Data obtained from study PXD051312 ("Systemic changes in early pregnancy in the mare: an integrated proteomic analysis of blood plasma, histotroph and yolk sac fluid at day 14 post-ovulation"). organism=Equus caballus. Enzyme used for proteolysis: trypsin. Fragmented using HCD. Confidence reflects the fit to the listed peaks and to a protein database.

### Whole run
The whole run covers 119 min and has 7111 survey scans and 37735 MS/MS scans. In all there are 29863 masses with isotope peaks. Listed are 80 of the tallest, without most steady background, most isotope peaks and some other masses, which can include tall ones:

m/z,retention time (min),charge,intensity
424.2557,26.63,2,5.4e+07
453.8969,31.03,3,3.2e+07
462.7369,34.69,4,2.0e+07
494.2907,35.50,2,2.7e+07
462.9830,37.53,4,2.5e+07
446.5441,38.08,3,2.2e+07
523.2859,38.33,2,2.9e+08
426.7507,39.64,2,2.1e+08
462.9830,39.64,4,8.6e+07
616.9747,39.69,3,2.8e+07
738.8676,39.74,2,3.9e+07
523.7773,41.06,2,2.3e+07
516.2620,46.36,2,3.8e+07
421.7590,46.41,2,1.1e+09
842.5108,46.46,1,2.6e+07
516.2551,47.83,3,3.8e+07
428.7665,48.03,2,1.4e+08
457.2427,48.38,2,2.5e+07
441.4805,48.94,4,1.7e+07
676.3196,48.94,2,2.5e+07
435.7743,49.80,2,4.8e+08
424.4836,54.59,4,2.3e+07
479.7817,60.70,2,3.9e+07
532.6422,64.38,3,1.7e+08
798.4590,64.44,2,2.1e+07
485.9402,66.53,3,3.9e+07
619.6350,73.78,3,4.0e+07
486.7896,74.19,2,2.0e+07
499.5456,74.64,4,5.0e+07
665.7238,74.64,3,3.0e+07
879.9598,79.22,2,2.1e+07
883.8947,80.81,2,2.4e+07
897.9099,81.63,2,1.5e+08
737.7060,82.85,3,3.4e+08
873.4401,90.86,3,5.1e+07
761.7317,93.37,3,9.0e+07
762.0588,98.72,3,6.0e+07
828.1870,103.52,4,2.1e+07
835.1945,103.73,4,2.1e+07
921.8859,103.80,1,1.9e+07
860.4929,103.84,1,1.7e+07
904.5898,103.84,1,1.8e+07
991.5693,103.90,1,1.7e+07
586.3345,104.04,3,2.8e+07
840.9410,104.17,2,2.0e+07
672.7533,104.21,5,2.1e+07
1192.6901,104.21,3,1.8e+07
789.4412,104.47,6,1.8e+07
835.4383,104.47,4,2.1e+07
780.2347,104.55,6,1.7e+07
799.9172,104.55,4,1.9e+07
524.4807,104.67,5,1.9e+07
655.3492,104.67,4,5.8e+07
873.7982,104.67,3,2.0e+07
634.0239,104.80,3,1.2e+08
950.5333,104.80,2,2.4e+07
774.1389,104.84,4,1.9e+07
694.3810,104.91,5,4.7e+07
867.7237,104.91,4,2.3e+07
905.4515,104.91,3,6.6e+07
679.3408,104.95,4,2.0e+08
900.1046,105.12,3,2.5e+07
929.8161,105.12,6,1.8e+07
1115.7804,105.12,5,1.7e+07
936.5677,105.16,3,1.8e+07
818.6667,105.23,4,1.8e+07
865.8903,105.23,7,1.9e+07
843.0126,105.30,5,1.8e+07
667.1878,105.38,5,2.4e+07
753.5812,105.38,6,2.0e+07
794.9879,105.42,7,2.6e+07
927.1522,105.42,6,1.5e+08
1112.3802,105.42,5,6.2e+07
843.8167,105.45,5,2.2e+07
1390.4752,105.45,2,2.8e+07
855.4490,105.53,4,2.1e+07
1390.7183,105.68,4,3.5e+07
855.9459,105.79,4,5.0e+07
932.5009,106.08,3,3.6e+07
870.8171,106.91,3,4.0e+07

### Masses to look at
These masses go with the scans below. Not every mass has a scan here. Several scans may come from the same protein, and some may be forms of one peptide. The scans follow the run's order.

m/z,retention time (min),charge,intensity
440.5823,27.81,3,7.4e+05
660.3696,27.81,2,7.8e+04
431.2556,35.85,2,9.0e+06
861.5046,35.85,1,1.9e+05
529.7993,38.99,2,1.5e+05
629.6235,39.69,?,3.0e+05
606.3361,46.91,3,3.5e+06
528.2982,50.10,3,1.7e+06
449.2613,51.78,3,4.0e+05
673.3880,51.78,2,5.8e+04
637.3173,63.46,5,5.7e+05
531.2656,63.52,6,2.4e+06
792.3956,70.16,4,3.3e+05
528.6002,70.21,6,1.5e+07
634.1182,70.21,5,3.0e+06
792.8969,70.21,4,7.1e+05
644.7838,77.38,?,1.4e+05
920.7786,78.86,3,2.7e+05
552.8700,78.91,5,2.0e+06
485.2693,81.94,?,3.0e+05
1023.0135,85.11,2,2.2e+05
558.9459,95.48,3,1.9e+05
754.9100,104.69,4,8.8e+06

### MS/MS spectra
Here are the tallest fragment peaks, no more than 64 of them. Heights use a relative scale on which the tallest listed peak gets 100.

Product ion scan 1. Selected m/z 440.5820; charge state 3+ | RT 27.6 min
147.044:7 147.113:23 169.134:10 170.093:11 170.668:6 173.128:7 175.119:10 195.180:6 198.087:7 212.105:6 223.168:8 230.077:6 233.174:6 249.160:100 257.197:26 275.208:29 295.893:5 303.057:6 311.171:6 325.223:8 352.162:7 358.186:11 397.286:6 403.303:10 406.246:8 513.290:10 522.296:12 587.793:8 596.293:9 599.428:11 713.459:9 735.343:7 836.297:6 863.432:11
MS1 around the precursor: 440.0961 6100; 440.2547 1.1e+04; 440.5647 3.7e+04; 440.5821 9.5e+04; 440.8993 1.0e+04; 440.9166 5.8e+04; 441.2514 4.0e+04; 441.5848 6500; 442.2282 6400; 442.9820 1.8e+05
Sequences that fit:
  YLGGTDNPVKKK [90%]
Protein: Carboxylic ester hydrolase (LOC100050685, A0A9L0SFT5)
What each peak is:
- 249.160: a2
- 275.208: y2
- 257.197: y2-H2O
- 147.113: y1
- 522.296: y10++
- 599.428: y5
- 403.303: y3
- 513.290: y10-H2O++
- 325.223: int PVK
- 212.105: int NP
- 230.077: int DN
- 311.171: int NPV

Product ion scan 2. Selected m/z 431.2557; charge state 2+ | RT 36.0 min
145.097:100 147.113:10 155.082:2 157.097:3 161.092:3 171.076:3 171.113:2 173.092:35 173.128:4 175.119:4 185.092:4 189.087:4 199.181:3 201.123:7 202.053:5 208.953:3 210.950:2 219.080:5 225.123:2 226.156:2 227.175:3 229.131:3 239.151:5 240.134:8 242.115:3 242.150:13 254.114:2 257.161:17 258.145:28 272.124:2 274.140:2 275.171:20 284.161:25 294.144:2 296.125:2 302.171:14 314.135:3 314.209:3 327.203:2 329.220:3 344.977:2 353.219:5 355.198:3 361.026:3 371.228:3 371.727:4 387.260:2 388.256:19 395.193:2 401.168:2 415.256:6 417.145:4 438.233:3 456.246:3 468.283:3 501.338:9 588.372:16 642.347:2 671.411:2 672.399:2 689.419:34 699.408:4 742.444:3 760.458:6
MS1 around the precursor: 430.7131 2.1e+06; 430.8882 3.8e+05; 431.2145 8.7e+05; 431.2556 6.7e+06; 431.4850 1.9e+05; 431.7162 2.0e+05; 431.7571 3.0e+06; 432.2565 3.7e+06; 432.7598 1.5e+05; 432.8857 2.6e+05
Sequences that fit:
  TATSLLQK [99%]
Protein: Carboxylic ester hydrolase (LOC100050685, A0A9L0SFT5)
What each peak is:
- 145.097: a2
- 173.092: b2
- 689.419: y6
- 258.145: y2-NH3
- 284.161: int TSL-H2O
- 275.171: y2
- 388.256: y3
- 257.161: y2-H2O
- 588.372: y5
- 302.171: int TSL
- 242.150: int LQ
- 147.113: y1
- 501.338: y4
- 201.123: int SL
- 415.256: int TSLL
- 760.458: y7
- 189.087: int TS
- 173.128: int SL-CO
- 371.727: y7-H2O++
- 171.076: int TS-H2O
- 742.444: y7-H2O
- 227.175: int LL
- 314.209: int SLL
- 161.092: int TS-CO
- 456.246: b5-H2O
- 199.181: int LL-CO
- 371.228: y3-NH3
- 155.082: b2-H2O
- 672.399: y6-NH3
- 274.140: b3
- 671.411: y6-H2O

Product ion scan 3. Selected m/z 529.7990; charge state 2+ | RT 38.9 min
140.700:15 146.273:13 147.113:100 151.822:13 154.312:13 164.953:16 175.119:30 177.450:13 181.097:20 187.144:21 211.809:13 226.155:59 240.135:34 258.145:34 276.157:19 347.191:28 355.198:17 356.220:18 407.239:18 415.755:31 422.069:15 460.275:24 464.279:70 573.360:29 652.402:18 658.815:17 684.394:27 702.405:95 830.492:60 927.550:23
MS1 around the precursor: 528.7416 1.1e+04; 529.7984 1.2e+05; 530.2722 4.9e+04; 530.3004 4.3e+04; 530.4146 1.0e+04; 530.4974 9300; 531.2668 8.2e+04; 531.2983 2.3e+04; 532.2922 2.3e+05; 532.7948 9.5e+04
Sequences that fit:
  MPKEILAEK [99%]
Protein: Carboxylic ester hydrolase (LOC100050685, A0A9L0SFT5)
What each peak is:
- 147.113: y1
- 702.405: y6
- 464.279: y8++
- 830.492: y7
- 226.155: int PK
- 258.145: y2-H2O
- 415.755: y7++
- 573.360: y5
- 347.191: y3
- 684.394: y6-H2O
- 460.275: y4
- 927.550: y8
- 276.157: y2
- 652.402: int PKEILA
- 356.220: int EIL
- 407.239: y7-NH3++
- 355.198: int PKE

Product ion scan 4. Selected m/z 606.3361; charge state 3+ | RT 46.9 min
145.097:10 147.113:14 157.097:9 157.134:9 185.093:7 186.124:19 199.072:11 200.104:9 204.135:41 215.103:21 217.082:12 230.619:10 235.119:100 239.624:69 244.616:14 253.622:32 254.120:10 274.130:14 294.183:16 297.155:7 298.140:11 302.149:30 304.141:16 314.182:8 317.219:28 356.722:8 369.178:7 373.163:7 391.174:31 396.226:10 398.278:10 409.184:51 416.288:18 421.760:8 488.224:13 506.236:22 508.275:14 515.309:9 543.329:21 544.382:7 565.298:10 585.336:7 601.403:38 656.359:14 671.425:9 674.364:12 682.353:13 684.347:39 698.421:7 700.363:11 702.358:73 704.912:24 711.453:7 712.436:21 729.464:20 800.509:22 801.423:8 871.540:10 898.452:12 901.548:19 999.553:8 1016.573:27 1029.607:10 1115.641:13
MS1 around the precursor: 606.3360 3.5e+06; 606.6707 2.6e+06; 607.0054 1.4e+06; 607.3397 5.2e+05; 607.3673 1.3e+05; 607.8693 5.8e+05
Sequences that fit:
  HPSSPPVVDTAQGKVLGK [99%]
Protein: Carboxylic ester hydrolase (LOC100050685, A0A9L0SFT5)
What each peak is:
- 235.119: b2
- 702.358: b7
- 409.184: b4
- 204.135: y2
- 684.347: b7-H2O
- 601.403: y6
- 253.622: b5++
- 391.174: b4-H2O
- 302.149: b6++
- 317.219: y3
- 1016.573: y10
- 704.912: y14++
- 506.236: b5
- 712.436: y7-NH3
- 215.103: int VD
- 729.464: y7
- 186.124: y2-H2O
- 901.548: y9
- 416.288: y4
- 304.141: b3-H2O
- 294.183: int PPV
- 508.275: int PPVVD
- 147.113: y1
- 244.616: b5-H2O++
- 1115.641: y11
- 488.224: b5-H2O
- 217.082: int DT
- 674.364: a7
- 199.072: int DT-H2O
- 565.298: int PSSPPV
- 398.278: y4-H2O
- 157.097: int PS-CO
- 200.104: int AQ
- 356.722: y7-NH3++
- 999.553: y10-NH3
- 314.182: int QGK
- 801.423: b8
- 369.178: int PSSP
- 185.093: int PS
- 544.382: y5

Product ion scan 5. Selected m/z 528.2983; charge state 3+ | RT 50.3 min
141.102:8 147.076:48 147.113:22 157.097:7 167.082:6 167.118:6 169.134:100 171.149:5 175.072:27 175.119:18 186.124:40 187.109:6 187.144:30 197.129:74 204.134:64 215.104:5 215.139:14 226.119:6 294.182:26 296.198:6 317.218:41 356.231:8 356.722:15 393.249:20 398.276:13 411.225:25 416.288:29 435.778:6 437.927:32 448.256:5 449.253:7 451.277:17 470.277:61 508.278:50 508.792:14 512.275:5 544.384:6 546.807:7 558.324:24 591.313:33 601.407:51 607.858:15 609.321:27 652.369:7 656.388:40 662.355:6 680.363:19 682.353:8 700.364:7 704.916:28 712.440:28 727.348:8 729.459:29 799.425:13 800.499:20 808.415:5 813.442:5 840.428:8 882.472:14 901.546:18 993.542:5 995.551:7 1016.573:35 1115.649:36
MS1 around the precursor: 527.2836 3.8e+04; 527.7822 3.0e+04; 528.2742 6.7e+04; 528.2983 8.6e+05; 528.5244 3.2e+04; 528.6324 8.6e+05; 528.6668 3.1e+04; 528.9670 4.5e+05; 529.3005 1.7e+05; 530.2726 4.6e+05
Relative to scan 4, the neutral mass is about 234.11 Da lighter. The peaks in common include scan 4's y4, y5, y6, y7, y9, y10, y11 and y14++. Shifted by that mass: that scan's b4 to 175.072 (b2 here).
Sequences that fit:
  SSPPVVDTAQGKVLGK [99%]
Protein: Carboxylic ester hydrolase (LOC100050685, A0A9L0SFT5)
What each peak is:
- 169.134: int PV-CO
- 197.129: int PV
- 204.134: y2
- 470.277: y14+++
- 601.407: y6
- 508.278: int PPVVD
- 147.076: a2
- 317.218: y3
- 656.388: y13++
- 186.124: y2-H2O
- 1115.649: y11
- 1016.573: y10
- 437.927: y13+++
- 416.288: y4
- 729.459: y7
- 704.916: y14++
- 712.440: y7-NH3
- 609.321: int PPVVDT
- 175.072: b2
- 294.182: int PPV
- 411.225: int PVVD
- 558.324: y11++
- 147.113: y1
- 393.249: int PPVV
- 800.499: y8
- 901.546: y9
- 451.277: y9++
- 356.722: y7-NH3++
- 607.858: y12++
- 508.792: y10++
- 398.276: y4-H2O
- 544.384: y5
- 296.198: int PVV
- 187.109: y2-NH3
- 512.275: int PVVDT
- 215.104: int VD

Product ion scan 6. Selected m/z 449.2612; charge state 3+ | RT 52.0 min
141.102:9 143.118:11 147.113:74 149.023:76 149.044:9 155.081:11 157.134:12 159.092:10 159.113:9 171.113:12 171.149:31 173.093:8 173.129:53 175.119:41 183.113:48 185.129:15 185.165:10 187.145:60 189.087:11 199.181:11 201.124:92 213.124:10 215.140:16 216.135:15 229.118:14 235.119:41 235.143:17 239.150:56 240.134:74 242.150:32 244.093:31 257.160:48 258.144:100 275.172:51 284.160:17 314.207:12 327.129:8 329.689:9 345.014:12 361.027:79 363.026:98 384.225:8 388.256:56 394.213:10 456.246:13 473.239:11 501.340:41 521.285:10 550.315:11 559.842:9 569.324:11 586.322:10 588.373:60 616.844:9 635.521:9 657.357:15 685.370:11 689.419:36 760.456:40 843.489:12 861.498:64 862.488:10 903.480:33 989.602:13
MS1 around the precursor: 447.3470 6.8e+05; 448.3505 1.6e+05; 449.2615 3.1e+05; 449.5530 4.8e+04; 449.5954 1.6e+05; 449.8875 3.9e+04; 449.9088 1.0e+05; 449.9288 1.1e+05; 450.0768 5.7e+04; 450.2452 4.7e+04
Against scan 2, the neutral mass is about 484.26 Da heavier. Shared peaks include scan 2's y1, y2, y3, y4, y5, y6 and y7. Moved by the same mass: scan 2's b2 to 657.357 (b6 here).
Sequences that fit:
  LDQKTATSLLQK [99%]
Protein: Carboxylic ester hydrolase (LOC100050685, A0A9L0SFT5)
What each peak is:
- 258.144: y2-NH3
- 201.124: a2
- 147.113: y1
- 861.498: y8
- 588.373: y5
- 388.256: y3
- 275.172: y2
- 257.160: y2-H2O
- 501.340: y4
- 760.456: y7
- 689.419: y6
- 657.357: b6
- 229.118: b2
- 989.602: y9
- 314.207: int SLL
- 843.489: y8-H2O
- 473.239: int DQKT
- 586.322: b5
- 616.844: y11++

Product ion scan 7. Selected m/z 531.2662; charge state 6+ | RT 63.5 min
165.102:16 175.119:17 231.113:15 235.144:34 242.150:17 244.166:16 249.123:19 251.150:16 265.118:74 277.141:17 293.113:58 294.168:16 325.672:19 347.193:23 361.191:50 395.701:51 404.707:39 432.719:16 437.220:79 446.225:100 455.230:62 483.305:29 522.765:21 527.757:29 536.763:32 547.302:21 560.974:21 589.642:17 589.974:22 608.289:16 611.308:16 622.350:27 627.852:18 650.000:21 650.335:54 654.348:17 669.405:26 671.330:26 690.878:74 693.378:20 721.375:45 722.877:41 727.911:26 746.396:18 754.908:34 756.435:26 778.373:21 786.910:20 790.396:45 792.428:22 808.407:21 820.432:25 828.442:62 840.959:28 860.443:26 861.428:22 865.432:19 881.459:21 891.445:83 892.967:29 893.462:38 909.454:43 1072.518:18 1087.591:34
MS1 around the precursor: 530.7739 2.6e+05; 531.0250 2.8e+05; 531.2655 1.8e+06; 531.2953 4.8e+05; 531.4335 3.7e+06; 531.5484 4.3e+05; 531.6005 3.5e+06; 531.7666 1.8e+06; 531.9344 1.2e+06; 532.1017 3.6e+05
Sequences that fit:
  LHRDAGASTYVYEFQHRPSFSSVM(+15.99)RPK [98%]
Protein: Carboxylic ester hydrolase (LOC100050685, A0A9L0SFT5)
What each peak is:
- 446.225: b9-H2O++
- 891.445: b9-H2O
- 265.118: int TY
- 690.878: y12-CH4SO++
- 828.442: y14-CH4SO++
- 455.230: b9++
- 293.113: int YE
- 650.335: b6
- 395.701: b8-H2O++
- 361.191: b7++
- 721.375: b7
- 790.396: b8-H2O
- 909.454: b9
- 722.877: y12++
- 404.707: b8++
- 1087.591: y10-CH4SO
- 754.908: y13-CH4SO++
- 536.763: b10++
- 483.305: y4-CH4SO
- 527.757: b10-H2O++
- 622.350: y11-CH4SO++
- 756.435: y7-CH4SO
- 671.330: y16+++
- 860.443: y14++
- 669.405: y6-CH4SO
- 820.432: y7
- 808.407: b8
- 547.302: y4
- 881.459: a9
- 786.910: y13++
- 693.378: a7
- 325.672: b6++
- 1072.518: b10
- 654.348: y11++
- 244.166: y2
- 294.168: int HR
- 251.150: b2

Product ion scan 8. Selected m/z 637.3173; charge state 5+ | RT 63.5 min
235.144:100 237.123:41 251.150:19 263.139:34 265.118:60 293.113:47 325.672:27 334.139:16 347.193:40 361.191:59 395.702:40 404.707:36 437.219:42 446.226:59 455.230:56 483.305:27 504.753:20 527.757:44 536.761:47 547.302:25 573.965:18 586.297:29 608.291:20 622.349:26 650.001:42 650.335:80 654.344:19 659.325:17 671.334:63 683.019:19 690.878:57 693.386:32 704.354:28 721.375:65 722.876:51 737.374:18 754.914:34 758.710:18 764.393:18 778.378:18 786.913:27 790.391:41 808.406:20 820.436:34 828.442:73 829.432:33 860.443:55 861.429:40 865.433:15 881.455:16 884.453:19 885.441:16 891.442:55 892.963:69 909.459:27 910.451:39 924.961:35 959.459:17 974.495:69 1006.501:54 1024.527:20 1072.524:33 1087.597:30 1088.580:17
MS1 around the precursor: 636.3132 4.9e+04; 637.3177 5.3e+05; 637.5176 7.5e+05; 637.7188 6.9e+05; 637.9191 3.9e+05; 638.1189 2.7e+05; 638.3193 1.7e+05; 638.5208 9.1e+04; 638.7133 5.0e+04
The same neutral mass as scan 7, at another charge and at about the same time. Recurring here: scan 7's b10++, y4, y7, y11++, y12++, y13++, y14++ and y16+++.
Sequences that fit:
  LHRDAGASTYVYEFQHRPSFSSVM(+15.99)RPK [98%]
Protein: Carboxylic ester hydrolase (LOC100050685, A0A9L0SFT5)
What each peak is:
- 235.144: int YV-CO
- 650.335: b6
- 828.442: y14-CH4SO++
- 892.963: y15-CH4SO++
- 974.495: y16-CH4SO++
- 721.375: b7
- 671.334: y16+++
- 265.118: int TY
- 446.226: b9-H2O++
- 361.191: b7++
- 690.878: y12-CH4SO++
- 455.230: b9++
- 860.443: y14++
- 891.442: b9-H2O
- 1006.501: y16++
- 722.876: y12++
- 536.761: b10++
- 293.113: int YE
- 527.757: b10-H2O++
- 237.123: int TY-CO
- 790.391: b8-H2O
- 395.702: b8-H2O++
- 404.707: b8++
- 924.961: y15++
- 263.139: int YV
- 820.436: y7
- 1072.524: b10
- 1087.597: y10-CH4SO
- 586.297: b11++
- 704.354: y17+++
- 483.305: y4-CH4SO
- 325.672: b6++
- 786.913: y13++
- 909.459: b9
- 622.349: y11-CH4SO++
- 547.302: y4
- 808.406: b8
- 251.150: b2
- 654.344: y11++
- 758.710: y18+++
- 573.965: y14+++
- 881.455: a9

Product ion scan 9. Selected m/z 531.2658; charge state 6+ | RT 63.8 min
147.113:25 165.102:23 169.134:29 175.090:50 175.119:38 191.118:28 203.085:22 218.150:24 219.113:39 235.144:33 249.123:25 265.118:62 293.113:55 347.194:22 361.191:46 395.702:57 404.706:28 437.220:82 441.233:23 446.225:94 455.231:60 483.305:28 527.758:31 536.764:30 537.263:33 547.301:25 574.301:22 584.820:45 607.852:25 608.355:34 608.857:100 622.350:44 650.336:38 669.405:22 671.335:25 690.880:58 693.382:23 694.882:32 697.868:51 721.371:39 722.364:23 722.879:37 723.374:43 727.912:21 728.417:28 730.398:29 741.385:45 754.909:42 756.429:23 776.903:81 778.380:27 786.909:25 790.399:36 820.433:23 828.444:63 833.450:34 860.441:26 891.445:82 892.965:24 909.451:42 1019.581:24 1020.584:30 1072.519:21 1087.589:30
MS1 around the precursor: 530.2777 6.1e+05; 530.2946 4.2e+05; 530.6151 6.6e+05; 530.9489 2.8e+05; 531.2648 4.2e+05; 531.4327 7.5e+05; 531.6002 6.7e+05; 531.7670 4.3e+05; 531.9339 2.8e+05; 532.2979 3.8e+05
The same neutral mass as scan 8, at another charge and at about the same time. Shared peaks include scan 8's b10, b10++, y4, y7, y12++, y13++, y14++ and y16+++.
Sequences that fit:
  LHRDAGASTYVYEFQHRPSFSSVM(+15.99)RPK [90%]
Protein: Carboxylic ester hydrolase (LOC100050685, A0A9L0SFT5)
What each peak is:
- 446.225: b9-H2O++
- 891.445: b9-H2O
- 828.444: y14-CH4SO++
- 455.231: b9++
- 690.880: y12-CH4SO++
- 395.702: b8-H2O++
- 361.191: b7++
- 723.374: y12++ iso1
- 909.451: b9
- 754.909: y13-CH4SO++
- 721.371: b7
- 650.336: b6
- 722.879: y12++
- 790.399: b8-H2O
- 537.263: b10++ iso1
- 527.758: b10-H2O++
- 1087.589: y10-CH4SO
- 536.764: b10++
- 483.305: y4-CH4SO
- 404.706: b8++
- 860.441: y14++
- 147.113: y1
- 547.301: y4
- 786.909: y13++
- 671.335: y16+++
- 820.433: y7
- 693.382: a7
- 669.405: y6-CH4SO
- 1072.519: b10

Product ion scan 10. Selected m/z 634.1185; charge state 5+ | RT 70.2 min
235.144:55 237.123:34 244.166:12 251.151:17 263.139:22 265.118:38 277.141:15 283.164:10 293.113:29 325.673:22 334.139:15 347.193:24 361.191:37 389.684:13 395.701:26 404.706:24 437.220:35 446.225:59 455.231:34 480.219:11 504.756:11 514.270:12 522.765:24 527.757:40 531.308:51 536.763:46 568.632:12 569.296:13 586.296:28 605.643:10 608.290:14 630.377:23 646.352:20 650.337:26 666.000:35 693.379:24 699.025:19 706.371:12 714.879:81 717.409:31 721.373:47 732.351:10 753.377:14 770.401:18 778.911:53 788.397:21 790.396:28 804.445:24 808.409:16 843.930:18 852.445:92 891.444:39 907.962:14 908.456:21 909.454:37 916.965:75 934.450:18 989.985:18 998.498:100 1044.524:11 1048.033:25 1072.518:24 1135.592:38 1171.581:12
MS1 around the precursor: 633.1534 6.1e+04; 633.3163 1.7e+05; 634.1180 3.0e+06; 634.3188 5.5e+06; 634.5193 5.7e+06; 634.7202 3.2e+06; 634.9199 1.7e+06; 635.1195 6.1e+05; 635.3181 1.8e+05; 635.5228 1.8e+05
Against scan 8, the neutral mass is about 15.99 Da lighter. The peaks in common include scan 8's b7++, b8, b8++, b9, b9++, b10, b10++ and b11++. Shifted by that mass, divided by the ion's charge: that scan's y4 to 531.308, y7 to 804.445, y11++ to 646.352, y12++ to 714.879, y13++ to 778.911.
Sequences that fit:
  LHRDAGASTYVYEFQHRPSFSSVMRPK [99%]
Protein: Carboxylic ester hydrolase (LOC100050685, A0A9L0SFT5)
What each peak is:
- 998.498: y16++
- 852.445: y14++
- 714.879: y12++
- 916.965: y15++
- 446.225: b9-H2O++
- 235.144: int YV-CO
- 778.911: y13++
- 531.308: y4
- 721.373: b7
- 536.763: b10++
- 527.757: b10-H2O++
- 891.444: b9-H2O
- 1135.592: y10
- 265.118: int TY
- 361.191: b7++
- 909.454: b9
- 666.000: y16+++
- 237.123: int TY-CO
- 455.231: b9++
- 717.409: y6
- 293.113: int YE
- 790.396: b8-H2O
- 586.296: b11++
- 395.701: b8-H2O++
- 650.337: b6
- 1048.033: y17++
- 404.706: b8++
- 804.445: y7
- 1072.518: b10
- 693.379: a7
- 630.377: y5
- 263.139: int YV
- 325.673: b6++
- 908.456: y15-NH3++
- 646.352: y11++
- 699.025: y17+++
- 770.401: y13-NH3++
- 989.985: y16-NH3++
- 843.930: y14-NH3++
- 251.151: b2
- 808.409: b8
- 753.377: y18+++
- 907.962: y15-H2O++
- 569.296: int FQHR
- 568.632: y14+++
- 706.371: y12-NH3++
- 1171.581: b11
- 244.166: y2
- 1044.524: a10
- 732.351: b13++

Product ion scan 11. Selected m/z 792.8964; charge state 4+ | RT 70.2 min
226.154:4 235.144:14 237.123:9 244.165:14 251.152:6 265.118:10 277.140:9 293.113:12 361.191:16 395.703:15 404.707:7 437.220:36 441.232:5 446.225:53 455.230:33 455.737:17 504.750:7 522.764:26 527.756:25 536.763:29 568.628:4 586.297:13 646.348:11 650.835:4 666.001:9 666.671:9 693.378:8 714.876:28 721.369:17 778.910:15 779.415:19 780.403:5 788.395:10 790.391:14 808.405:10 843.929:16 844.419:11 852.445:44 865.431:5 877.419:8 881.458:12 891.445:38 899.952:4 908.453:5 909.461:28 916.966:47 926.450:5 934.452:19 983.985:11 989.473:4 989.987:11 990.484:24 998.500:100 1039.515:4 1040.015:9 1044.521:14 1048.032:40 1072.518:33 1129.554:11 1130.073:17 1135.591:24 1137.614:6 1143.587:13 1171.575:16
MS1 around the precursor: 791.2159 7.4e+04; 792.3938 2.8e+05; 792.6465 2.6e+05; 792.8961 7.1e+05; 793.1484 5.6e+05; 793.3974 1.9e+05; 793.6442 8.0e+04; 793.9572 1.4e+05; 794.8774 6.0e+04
Sequences that fit:
  LHRDAGASTYVYEFQHRPSFSSVMRPK via the M+2 peak [99%]
Protein: Carboxylic ester hydrolase (LOC100050685, A0A9L0SFT5)
What each peak is:
- 998.500: y16++
- 446.225: b9-H2O++
- 916.966: y15++
- 852.445: y14++
- 1048.032: y17++
- 891.445: b9-H2O
- 455.230: b9++
- 1072.518: b10
- 536.763: b10++
- 714.876: y12++
- 909.461: b9
- 527.756: b10-H2O++
- 990.484: y16-NH3++ iso1
- 1135.591: y10
- 779.415: y13++ iso1
- 721.369: b7
- 1171.575: b11
- 843.929: y14-NH3++
- 361.191: b7++
- 778.910: y13++
- 395.703: b8-H2O++
- 790.391: b8-H2O
- 1044.521: a10
- 244.165: y2
- 586.297: b11++
- 1143.587: a11
- 293.113: int YE
- 881.458: a9
- 646.348: y11++
- 989.987: y16-NH3++
- 1129.554: y18++
- 265.118: int TY
- 808.405: b8
- 237.123: int TY-CO
- 1040.015: y17-NH3++ iso1
- 666.001: y16+++
- 693.378: a7
- 404.707: b8++
- 251.152: b2
- 908.453: y15-NH3++
- 568.628: y14+++
- 1039.515: y17-NH3++
- 226.154: y2-H2O

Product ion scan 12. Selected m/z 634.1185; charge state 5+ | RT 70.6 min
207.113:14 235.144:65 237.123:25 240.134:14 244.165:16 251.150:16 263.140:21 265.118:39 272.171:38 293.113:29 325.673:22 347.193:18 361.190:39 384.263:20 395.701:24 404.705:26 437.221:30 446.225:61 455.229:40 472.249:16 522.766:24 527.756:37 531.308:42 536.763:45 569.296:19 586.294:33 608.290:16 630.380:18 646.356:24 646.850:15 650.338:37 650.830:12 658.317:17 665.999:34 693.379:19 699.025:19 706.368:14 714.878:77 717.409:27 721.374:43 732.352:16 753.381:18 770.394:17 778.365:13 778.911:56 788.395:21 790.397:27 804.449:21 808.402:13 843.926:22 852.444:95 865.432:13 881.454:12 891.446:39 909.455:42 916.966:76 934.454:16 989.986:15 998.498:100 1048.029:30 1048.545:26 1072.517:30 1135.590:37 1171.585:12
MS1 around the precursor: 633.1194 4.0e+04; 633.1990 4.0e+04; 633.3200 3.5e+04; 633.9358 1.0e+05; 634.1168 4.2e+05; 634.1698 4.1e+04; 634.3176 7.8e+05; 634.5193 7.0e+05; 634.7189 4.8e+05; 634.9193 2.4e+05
The same precursor as scan 10 and at about the same time. The peaks in common include that scan's y13++, y14++, y15++, y16++, y16+++, y17++, y17+++ and y18+++.
Sequences that fit:
  LHRDAGASTYVYEFQHRPSFSSVMRPK [99%]
Protein: Carboxylic ester hydrolase (LOC100050685, A0A9L0SFT5)
What each peak is:
- 998.498: y16++
- 852.444: y14++
- 714.878: y12++
- 916.966: y15++
- 235.144: int YV-CO
- 446.225: b9-H2O++
- 778.911: y13++
- 536.763: b10++
- 721.374: b7
- 531.308: y4
- 909.455: b9
- 455.229: b9++
- 361.190: b7++
- 265.118: int TY
- 891.446: b9-H2O
- 527.756: b10-H2O++
- 650.338: b6
- 1135.590: y10
- 665.999: y16+++
- 586.294: b11++
- 1048.029: y17++
- 1072.517: b10
- 293.113: int YE
- 790.397: b8-H2O
- 717.409: y6
- 404.705: b8++
- 237.123: int TY-CO
- 395.701: b8-H2O++
- 646.356: y11++
- 843.926: y14-NH3++
- 325.673: b6++
- 804.449: y7
- 788.395: b20+++
- 263.140: int YV
- 693.379: a7
- 699.025: y17+++
- 569.296: int FQHR
- 753.381: y18+++
- 630.380: y5
- 770.394: y13-NH3++
- 251.150: b2
- 732.352: b13++
- 244.165: y2
- 989.986: y16-NH3++
- 706.368: y12-NH3++
- 808.402: b8
- 881.454: a9
- 1171.585: b11

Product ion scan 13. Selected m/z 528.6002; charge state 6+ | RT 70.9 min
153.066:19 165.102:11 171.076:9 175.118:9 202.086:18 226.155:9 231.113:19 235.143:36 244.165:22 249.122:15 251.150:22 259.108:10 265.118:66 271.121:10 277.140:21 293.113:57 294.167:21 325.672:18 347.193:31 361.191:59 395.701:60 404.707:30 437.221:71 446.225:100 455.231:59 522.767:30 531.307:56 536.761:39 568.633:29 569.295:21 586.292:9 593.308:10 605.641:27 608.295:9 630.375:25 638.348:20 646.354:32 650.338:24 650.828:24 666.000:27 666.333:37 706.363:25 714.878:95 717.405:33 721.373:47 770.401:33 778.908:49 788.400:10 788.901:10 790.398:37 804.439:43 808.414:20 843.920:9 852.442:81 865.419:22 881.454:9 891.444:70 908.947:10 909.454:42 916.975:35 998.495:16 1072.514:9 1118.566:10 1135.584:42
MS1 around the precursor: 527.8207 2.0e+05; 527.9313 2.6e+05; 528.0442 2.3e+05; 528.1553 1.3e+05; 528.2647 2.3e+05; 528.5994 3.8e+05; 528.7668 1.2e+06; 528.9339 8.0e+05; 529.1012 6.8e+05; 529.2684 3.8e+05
The same neutral mass as scan 10, at another charge. Recurring here: scan 10's y10, y11++, y12++, y13++, y14++, y14+++, y16++ and y16+++.
Sequences that fit:
  LHRDAGASTYVYEFQHRPSFSSVMRPK [99%]
Protein: Carboxylic ester hydrolase (LOC100050685, A0A9L0SFT5)
What each peak is:
- 446.225: b9-H2O++
- 714.878: y12++
- 852.442: y14++
- 891.444: b9-H2O
- 265.118: int TY
- 395.701: b8-H2O++
- 455.231: b9++
- 361.191: b7++
- 293.113: int YE
- 531.307: y4
- 778.908: y13++
- 721.373: b7
- 804.439: y7
- 1135.584: y10
- 909.454: b9
- 536.761: b10++
- 666.333: y16+++ iso1
- 790.398: b8-H2O
- 717.405: y6
- 770.401: y13-NH3++
- 646.354: y11++
- 404.707: b8++
- 568.633: y14+++
- 666.000: y16+++
- 706.363: y12-NH3++
- 630.375: y5
- 650.338: b6
- 251.150: b2
- 244.165: y2
- 294.167: int HR
- 569.295: int FQHR
- 808.414: b8
- 325.672: b6++
- 998.495: y16++
- 593.308: b5
- 1118.566: y10-NH3
- 586.292: b11++
- 881.454: a9
- 1072.514: b10
- 843.920: y14-NH3++
- 226.155: y2-H2O

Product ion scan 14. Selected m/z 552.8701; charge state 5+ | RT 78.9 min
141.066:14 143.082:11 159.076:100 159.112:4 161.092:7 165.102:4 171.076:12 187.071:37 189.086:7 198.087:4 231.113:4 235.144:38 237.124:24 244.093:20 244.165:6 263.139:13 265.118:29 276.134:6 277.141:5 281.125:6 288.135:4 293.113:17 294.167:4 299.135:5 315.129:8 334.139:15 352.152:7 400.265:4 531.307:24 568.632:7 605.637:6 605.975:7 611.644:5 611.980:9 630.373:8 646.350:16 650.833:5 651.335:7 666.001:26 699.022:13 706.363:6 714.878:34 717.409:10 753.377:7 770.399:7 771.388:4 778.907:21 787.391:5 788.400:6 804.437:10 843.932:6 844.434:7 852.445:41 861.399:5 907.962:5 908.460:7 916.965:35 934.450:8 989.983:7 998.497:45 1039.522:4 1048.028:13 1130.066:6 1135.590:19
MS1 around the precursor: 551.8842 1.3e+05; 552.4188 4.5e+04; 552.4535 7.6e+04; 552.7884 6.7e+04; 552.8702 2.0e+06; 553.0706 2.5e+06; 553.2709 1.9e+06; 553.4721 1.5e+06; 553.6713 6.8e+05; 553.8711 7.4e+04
Against scan 10, this peptide measures about 406.24 Da lighter. Recurring here: scan 10's y14++, y14+++, y15++, y16++, y16+++, y17++, y17+++ and y18+++. Moved by the same mass: that scan's b6 to 244.093 (b3 here), b7 to 315.129 (b4 here).
Sequences that fit:
  DAGASTYVYEFQHRPSFSSVMRPK [99%]
Protein: Carboxylic ester hydrolase (LOC100050685, A0A9L0SFT5)
What each peak is:
- 159.076: a2
- 998.497: y16++
- 852.445: y14++
- 235.144: int YV-CO
- 187.071: b2
- 916.965: y15++
- 714.878: y12++
- 265.118: int TY
- 666.001: y16+++
- 237.124: int TY-CO
- 531.307: y4
- 778.907: y13++
- 244.093: b3
- 1135.590: y10
- 293.113: int YE
- 646.350: y11++
- 334.139: int STY-H2O
- 699.022: y17+++
- 1048.028: y17++
- 263.139: int YV
- 171.076: int ST-H2O
- 717.409: y6
- 804.437: y7
- 611.980: y15+++ iso1
- 315.129: b4
- 630.373: y5
- 844.434: y14-NH3++ iso1
- 753.377: y18+++
- 568.632: y14+++
- 352.152: int STY
- 161.092: int ST-CO
- 189.086: int ST
- 770.399: y13-NH3++
- 989.983: y16-NH3++
- 908.460: y15-H2O++ iso1
- 706.363: y12-NH3++
- 843.932: y14-NH3++
- 276.134: int FQ
- 244.165: y2
- 611.644: y15+++
- 907.962: y15-H2O++
- 1039.522: y17-NH3++
- 294.167: int HR
- 400.265: y3

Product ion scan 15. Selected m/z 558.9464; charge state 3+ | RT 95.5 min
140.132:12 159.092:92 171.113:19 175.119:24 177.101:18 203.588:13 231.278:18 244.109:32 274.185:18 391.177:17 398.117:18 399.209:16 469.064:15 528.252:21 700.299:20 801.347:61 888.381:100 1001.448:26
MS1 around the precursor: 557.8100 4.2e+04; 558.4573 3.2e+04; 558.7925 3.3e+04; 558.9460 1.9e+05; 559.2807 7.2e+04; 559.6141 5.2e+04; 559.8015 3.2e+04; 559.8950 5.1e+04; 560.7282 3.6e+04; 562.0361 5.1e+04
Sequences that fit:
  LGIWGFLSTGDEHSR [99%]
Protein: Carboxylic ester hydrolase (LOC100050685, A0A9L0SFT5)
What each peak is:
- 888.381: y8
- 159.092: W immonium
- 801.347: y7
- 244.109: int WG
- 175.119: y1
- 528.252: y4
- 700.299: y6
- 171.113: b2
- 391.177: int WGF
- 399.209: y3

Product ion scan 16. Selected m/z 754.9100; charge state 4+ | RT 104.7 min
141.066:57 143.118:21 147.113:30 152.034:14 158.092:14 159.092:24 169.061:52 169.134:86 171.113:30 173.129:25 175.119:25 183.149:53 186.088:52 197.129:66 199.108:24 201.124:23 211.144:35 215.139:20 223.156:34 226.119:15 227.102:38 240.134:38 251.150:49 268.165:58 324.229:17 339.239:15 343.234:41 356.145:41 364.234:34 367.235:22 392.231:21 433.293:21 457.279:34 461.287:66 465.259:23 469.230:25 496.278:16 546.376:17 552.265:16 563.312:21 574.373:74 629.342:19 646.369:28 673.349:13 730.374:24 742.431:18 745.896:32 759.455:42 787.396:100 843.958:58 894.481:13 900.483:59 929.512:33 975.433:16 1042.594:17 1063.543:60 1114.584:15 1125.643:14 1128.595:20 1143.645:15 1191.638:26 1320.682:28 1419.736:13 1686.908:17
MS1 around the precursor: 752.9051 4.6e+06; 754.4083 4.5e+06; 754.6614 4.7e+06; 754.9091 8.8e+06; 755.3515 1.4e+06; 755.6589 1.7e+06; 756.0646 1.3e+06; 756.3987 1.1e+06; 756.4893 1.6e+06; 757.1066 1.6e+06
Sequences that fit:
  ANPILHIPEELTPVAVEKYLGGTDNPVK via the M+2 peak [99%]
Protein: Carboxylic ester hydrolase (LOC100050685, A0A9L0SFT5)
What each peak is:
- 787.396: y8
- 574.373: int PILHI
- 461.287: int PILH
- 1063.543: y10
- 900.483: y9
- 843.958: y16++
- 268.165: int PVA
- 169.061: b2-NH3
- 186.088: b2
- 759.455: b7
- 343.234: y3
- 356.145: int PEE
- 457.279: y4
- 364.234: int ILH
- 745.896: y14++
- 147.113: y1
- 1320.682: y12
- 646.369: b6
- 1191.638: y11
- 469.230: int IPEE
- 730.374: y7
- 367.235: int PVAV
- 1128.595: y21++
- 629.342: b6-NH3
- 742.431: b7-NH3
- 324.229: int PIL
- 1686.908: y16
- 496.278: int PVAVE
- 1114.584: b10
- 158.092: a2
- 894.481: y17++
- 673.349: y6

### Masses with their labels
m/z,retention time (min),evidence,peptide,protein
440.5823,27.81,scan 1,YLGGTDNPVKKK,Carboxylic ester hydrolase (A0A9L0SFT5)
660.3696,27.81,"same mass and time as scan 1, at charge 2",YLGGTDNPVKKK,Carboxylic ester hydrolase (A0A9L0SFT5)
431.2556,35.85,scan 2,TATSLLQK,Carboxylic ester hydrolase (A0A9L0SFT5)
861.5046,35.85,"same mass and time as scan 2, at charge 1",TATSLLQK,Carboxylic ester hydrolase (A0A9L0SFT5)
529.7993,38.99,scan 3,MPKEILAEK,Carboxylic ester hydrolase (A0A9L0SFT5)
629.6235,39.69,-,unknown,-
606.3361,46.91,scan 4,HPSSPPVVDTAQGKVLGK,Carboxylic ester hydrolase (A0A9L0SFT5)
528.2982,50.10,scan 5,SSPPVVDTAQGKVLGK,Carboxylic ester hydrolase (A0A9L0SFT5)
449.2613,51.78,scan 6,LDQKTATSLLQK,Carboxylic ester hydrolase (A0A9L0SFT5)
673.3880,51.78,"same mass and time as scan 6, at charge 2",LDQKTATSLLQK,Carboxylic ester hydrolase (A0A9L0SFT5)
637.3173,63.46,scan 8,LHRDAGASTYVYEFQHRPSFSSVM(+15.99)RPK,Carboxylic ester hydrolase (A0A9L0SFT5)
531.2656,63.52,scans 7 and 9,LHRDAGASTYVYEFQHRPSFSSVM(+15.99)RPK,Carboxylic ester hydrolase (A0A9L0SFT5)
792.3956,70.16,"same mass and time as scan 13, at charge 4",LHRDAGASTYVYEFQHRPSFSSVMRPK,Carboxylic ester hydrolase (A0A9L0SFT5)
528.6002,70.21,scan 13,LHRDAGASTYVYEFQHRPSFSSVMRPK,Carboxylic ester hydrolase (A0A9L0SFT5)
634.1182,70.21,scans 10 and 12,LHRDAGASTYVYEFQHRPSFSSVMRPK,Carboxylic ester hydrolase (A0A9L0SFT5)
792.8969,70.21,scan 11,LHRDAGASTYVYEFQHRPSFSSVMRPK via the M+2 peak,Carboxylic ester hydrolase (A0A9L0SFT5)
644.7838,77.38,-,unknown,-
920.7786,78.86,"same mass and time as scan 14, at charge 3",DAGASTYVYEFQHRPSFSSVMRPK,Carboxylic ester hydrolase (A0A9L0SFT5)
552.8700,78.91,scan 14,DAGASTYVYEFQHRPSFSSVMRPK,Carboxylic ester hydrolase (A0A9L0SFT5)
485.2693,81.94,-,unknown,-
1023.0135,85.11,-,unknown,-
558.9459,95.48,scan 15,LGIWGFLSTGDEHSR,Carboxylic ester hydrolase (A0A9L0SFT5)
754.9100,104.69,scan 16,ANPILHIPEELTPVAVEKYLGGTDNPVK via the M+2 peak,Carboxylic ester hydrolase (A0A9L0SFT5)

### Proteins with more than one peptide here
- Scans 1, 2, 3, 4, 5, 6, 7, 8, 9, 10, 11, 12, 13, 14, 15 and 16: 10 peptides of Carboxylic ester hydrolase (LOC100050685, A0A9L0SFT5). These scans cover residues 20-37, 173-187, 318-326, 359-400 and 422-448 of its 550 residues.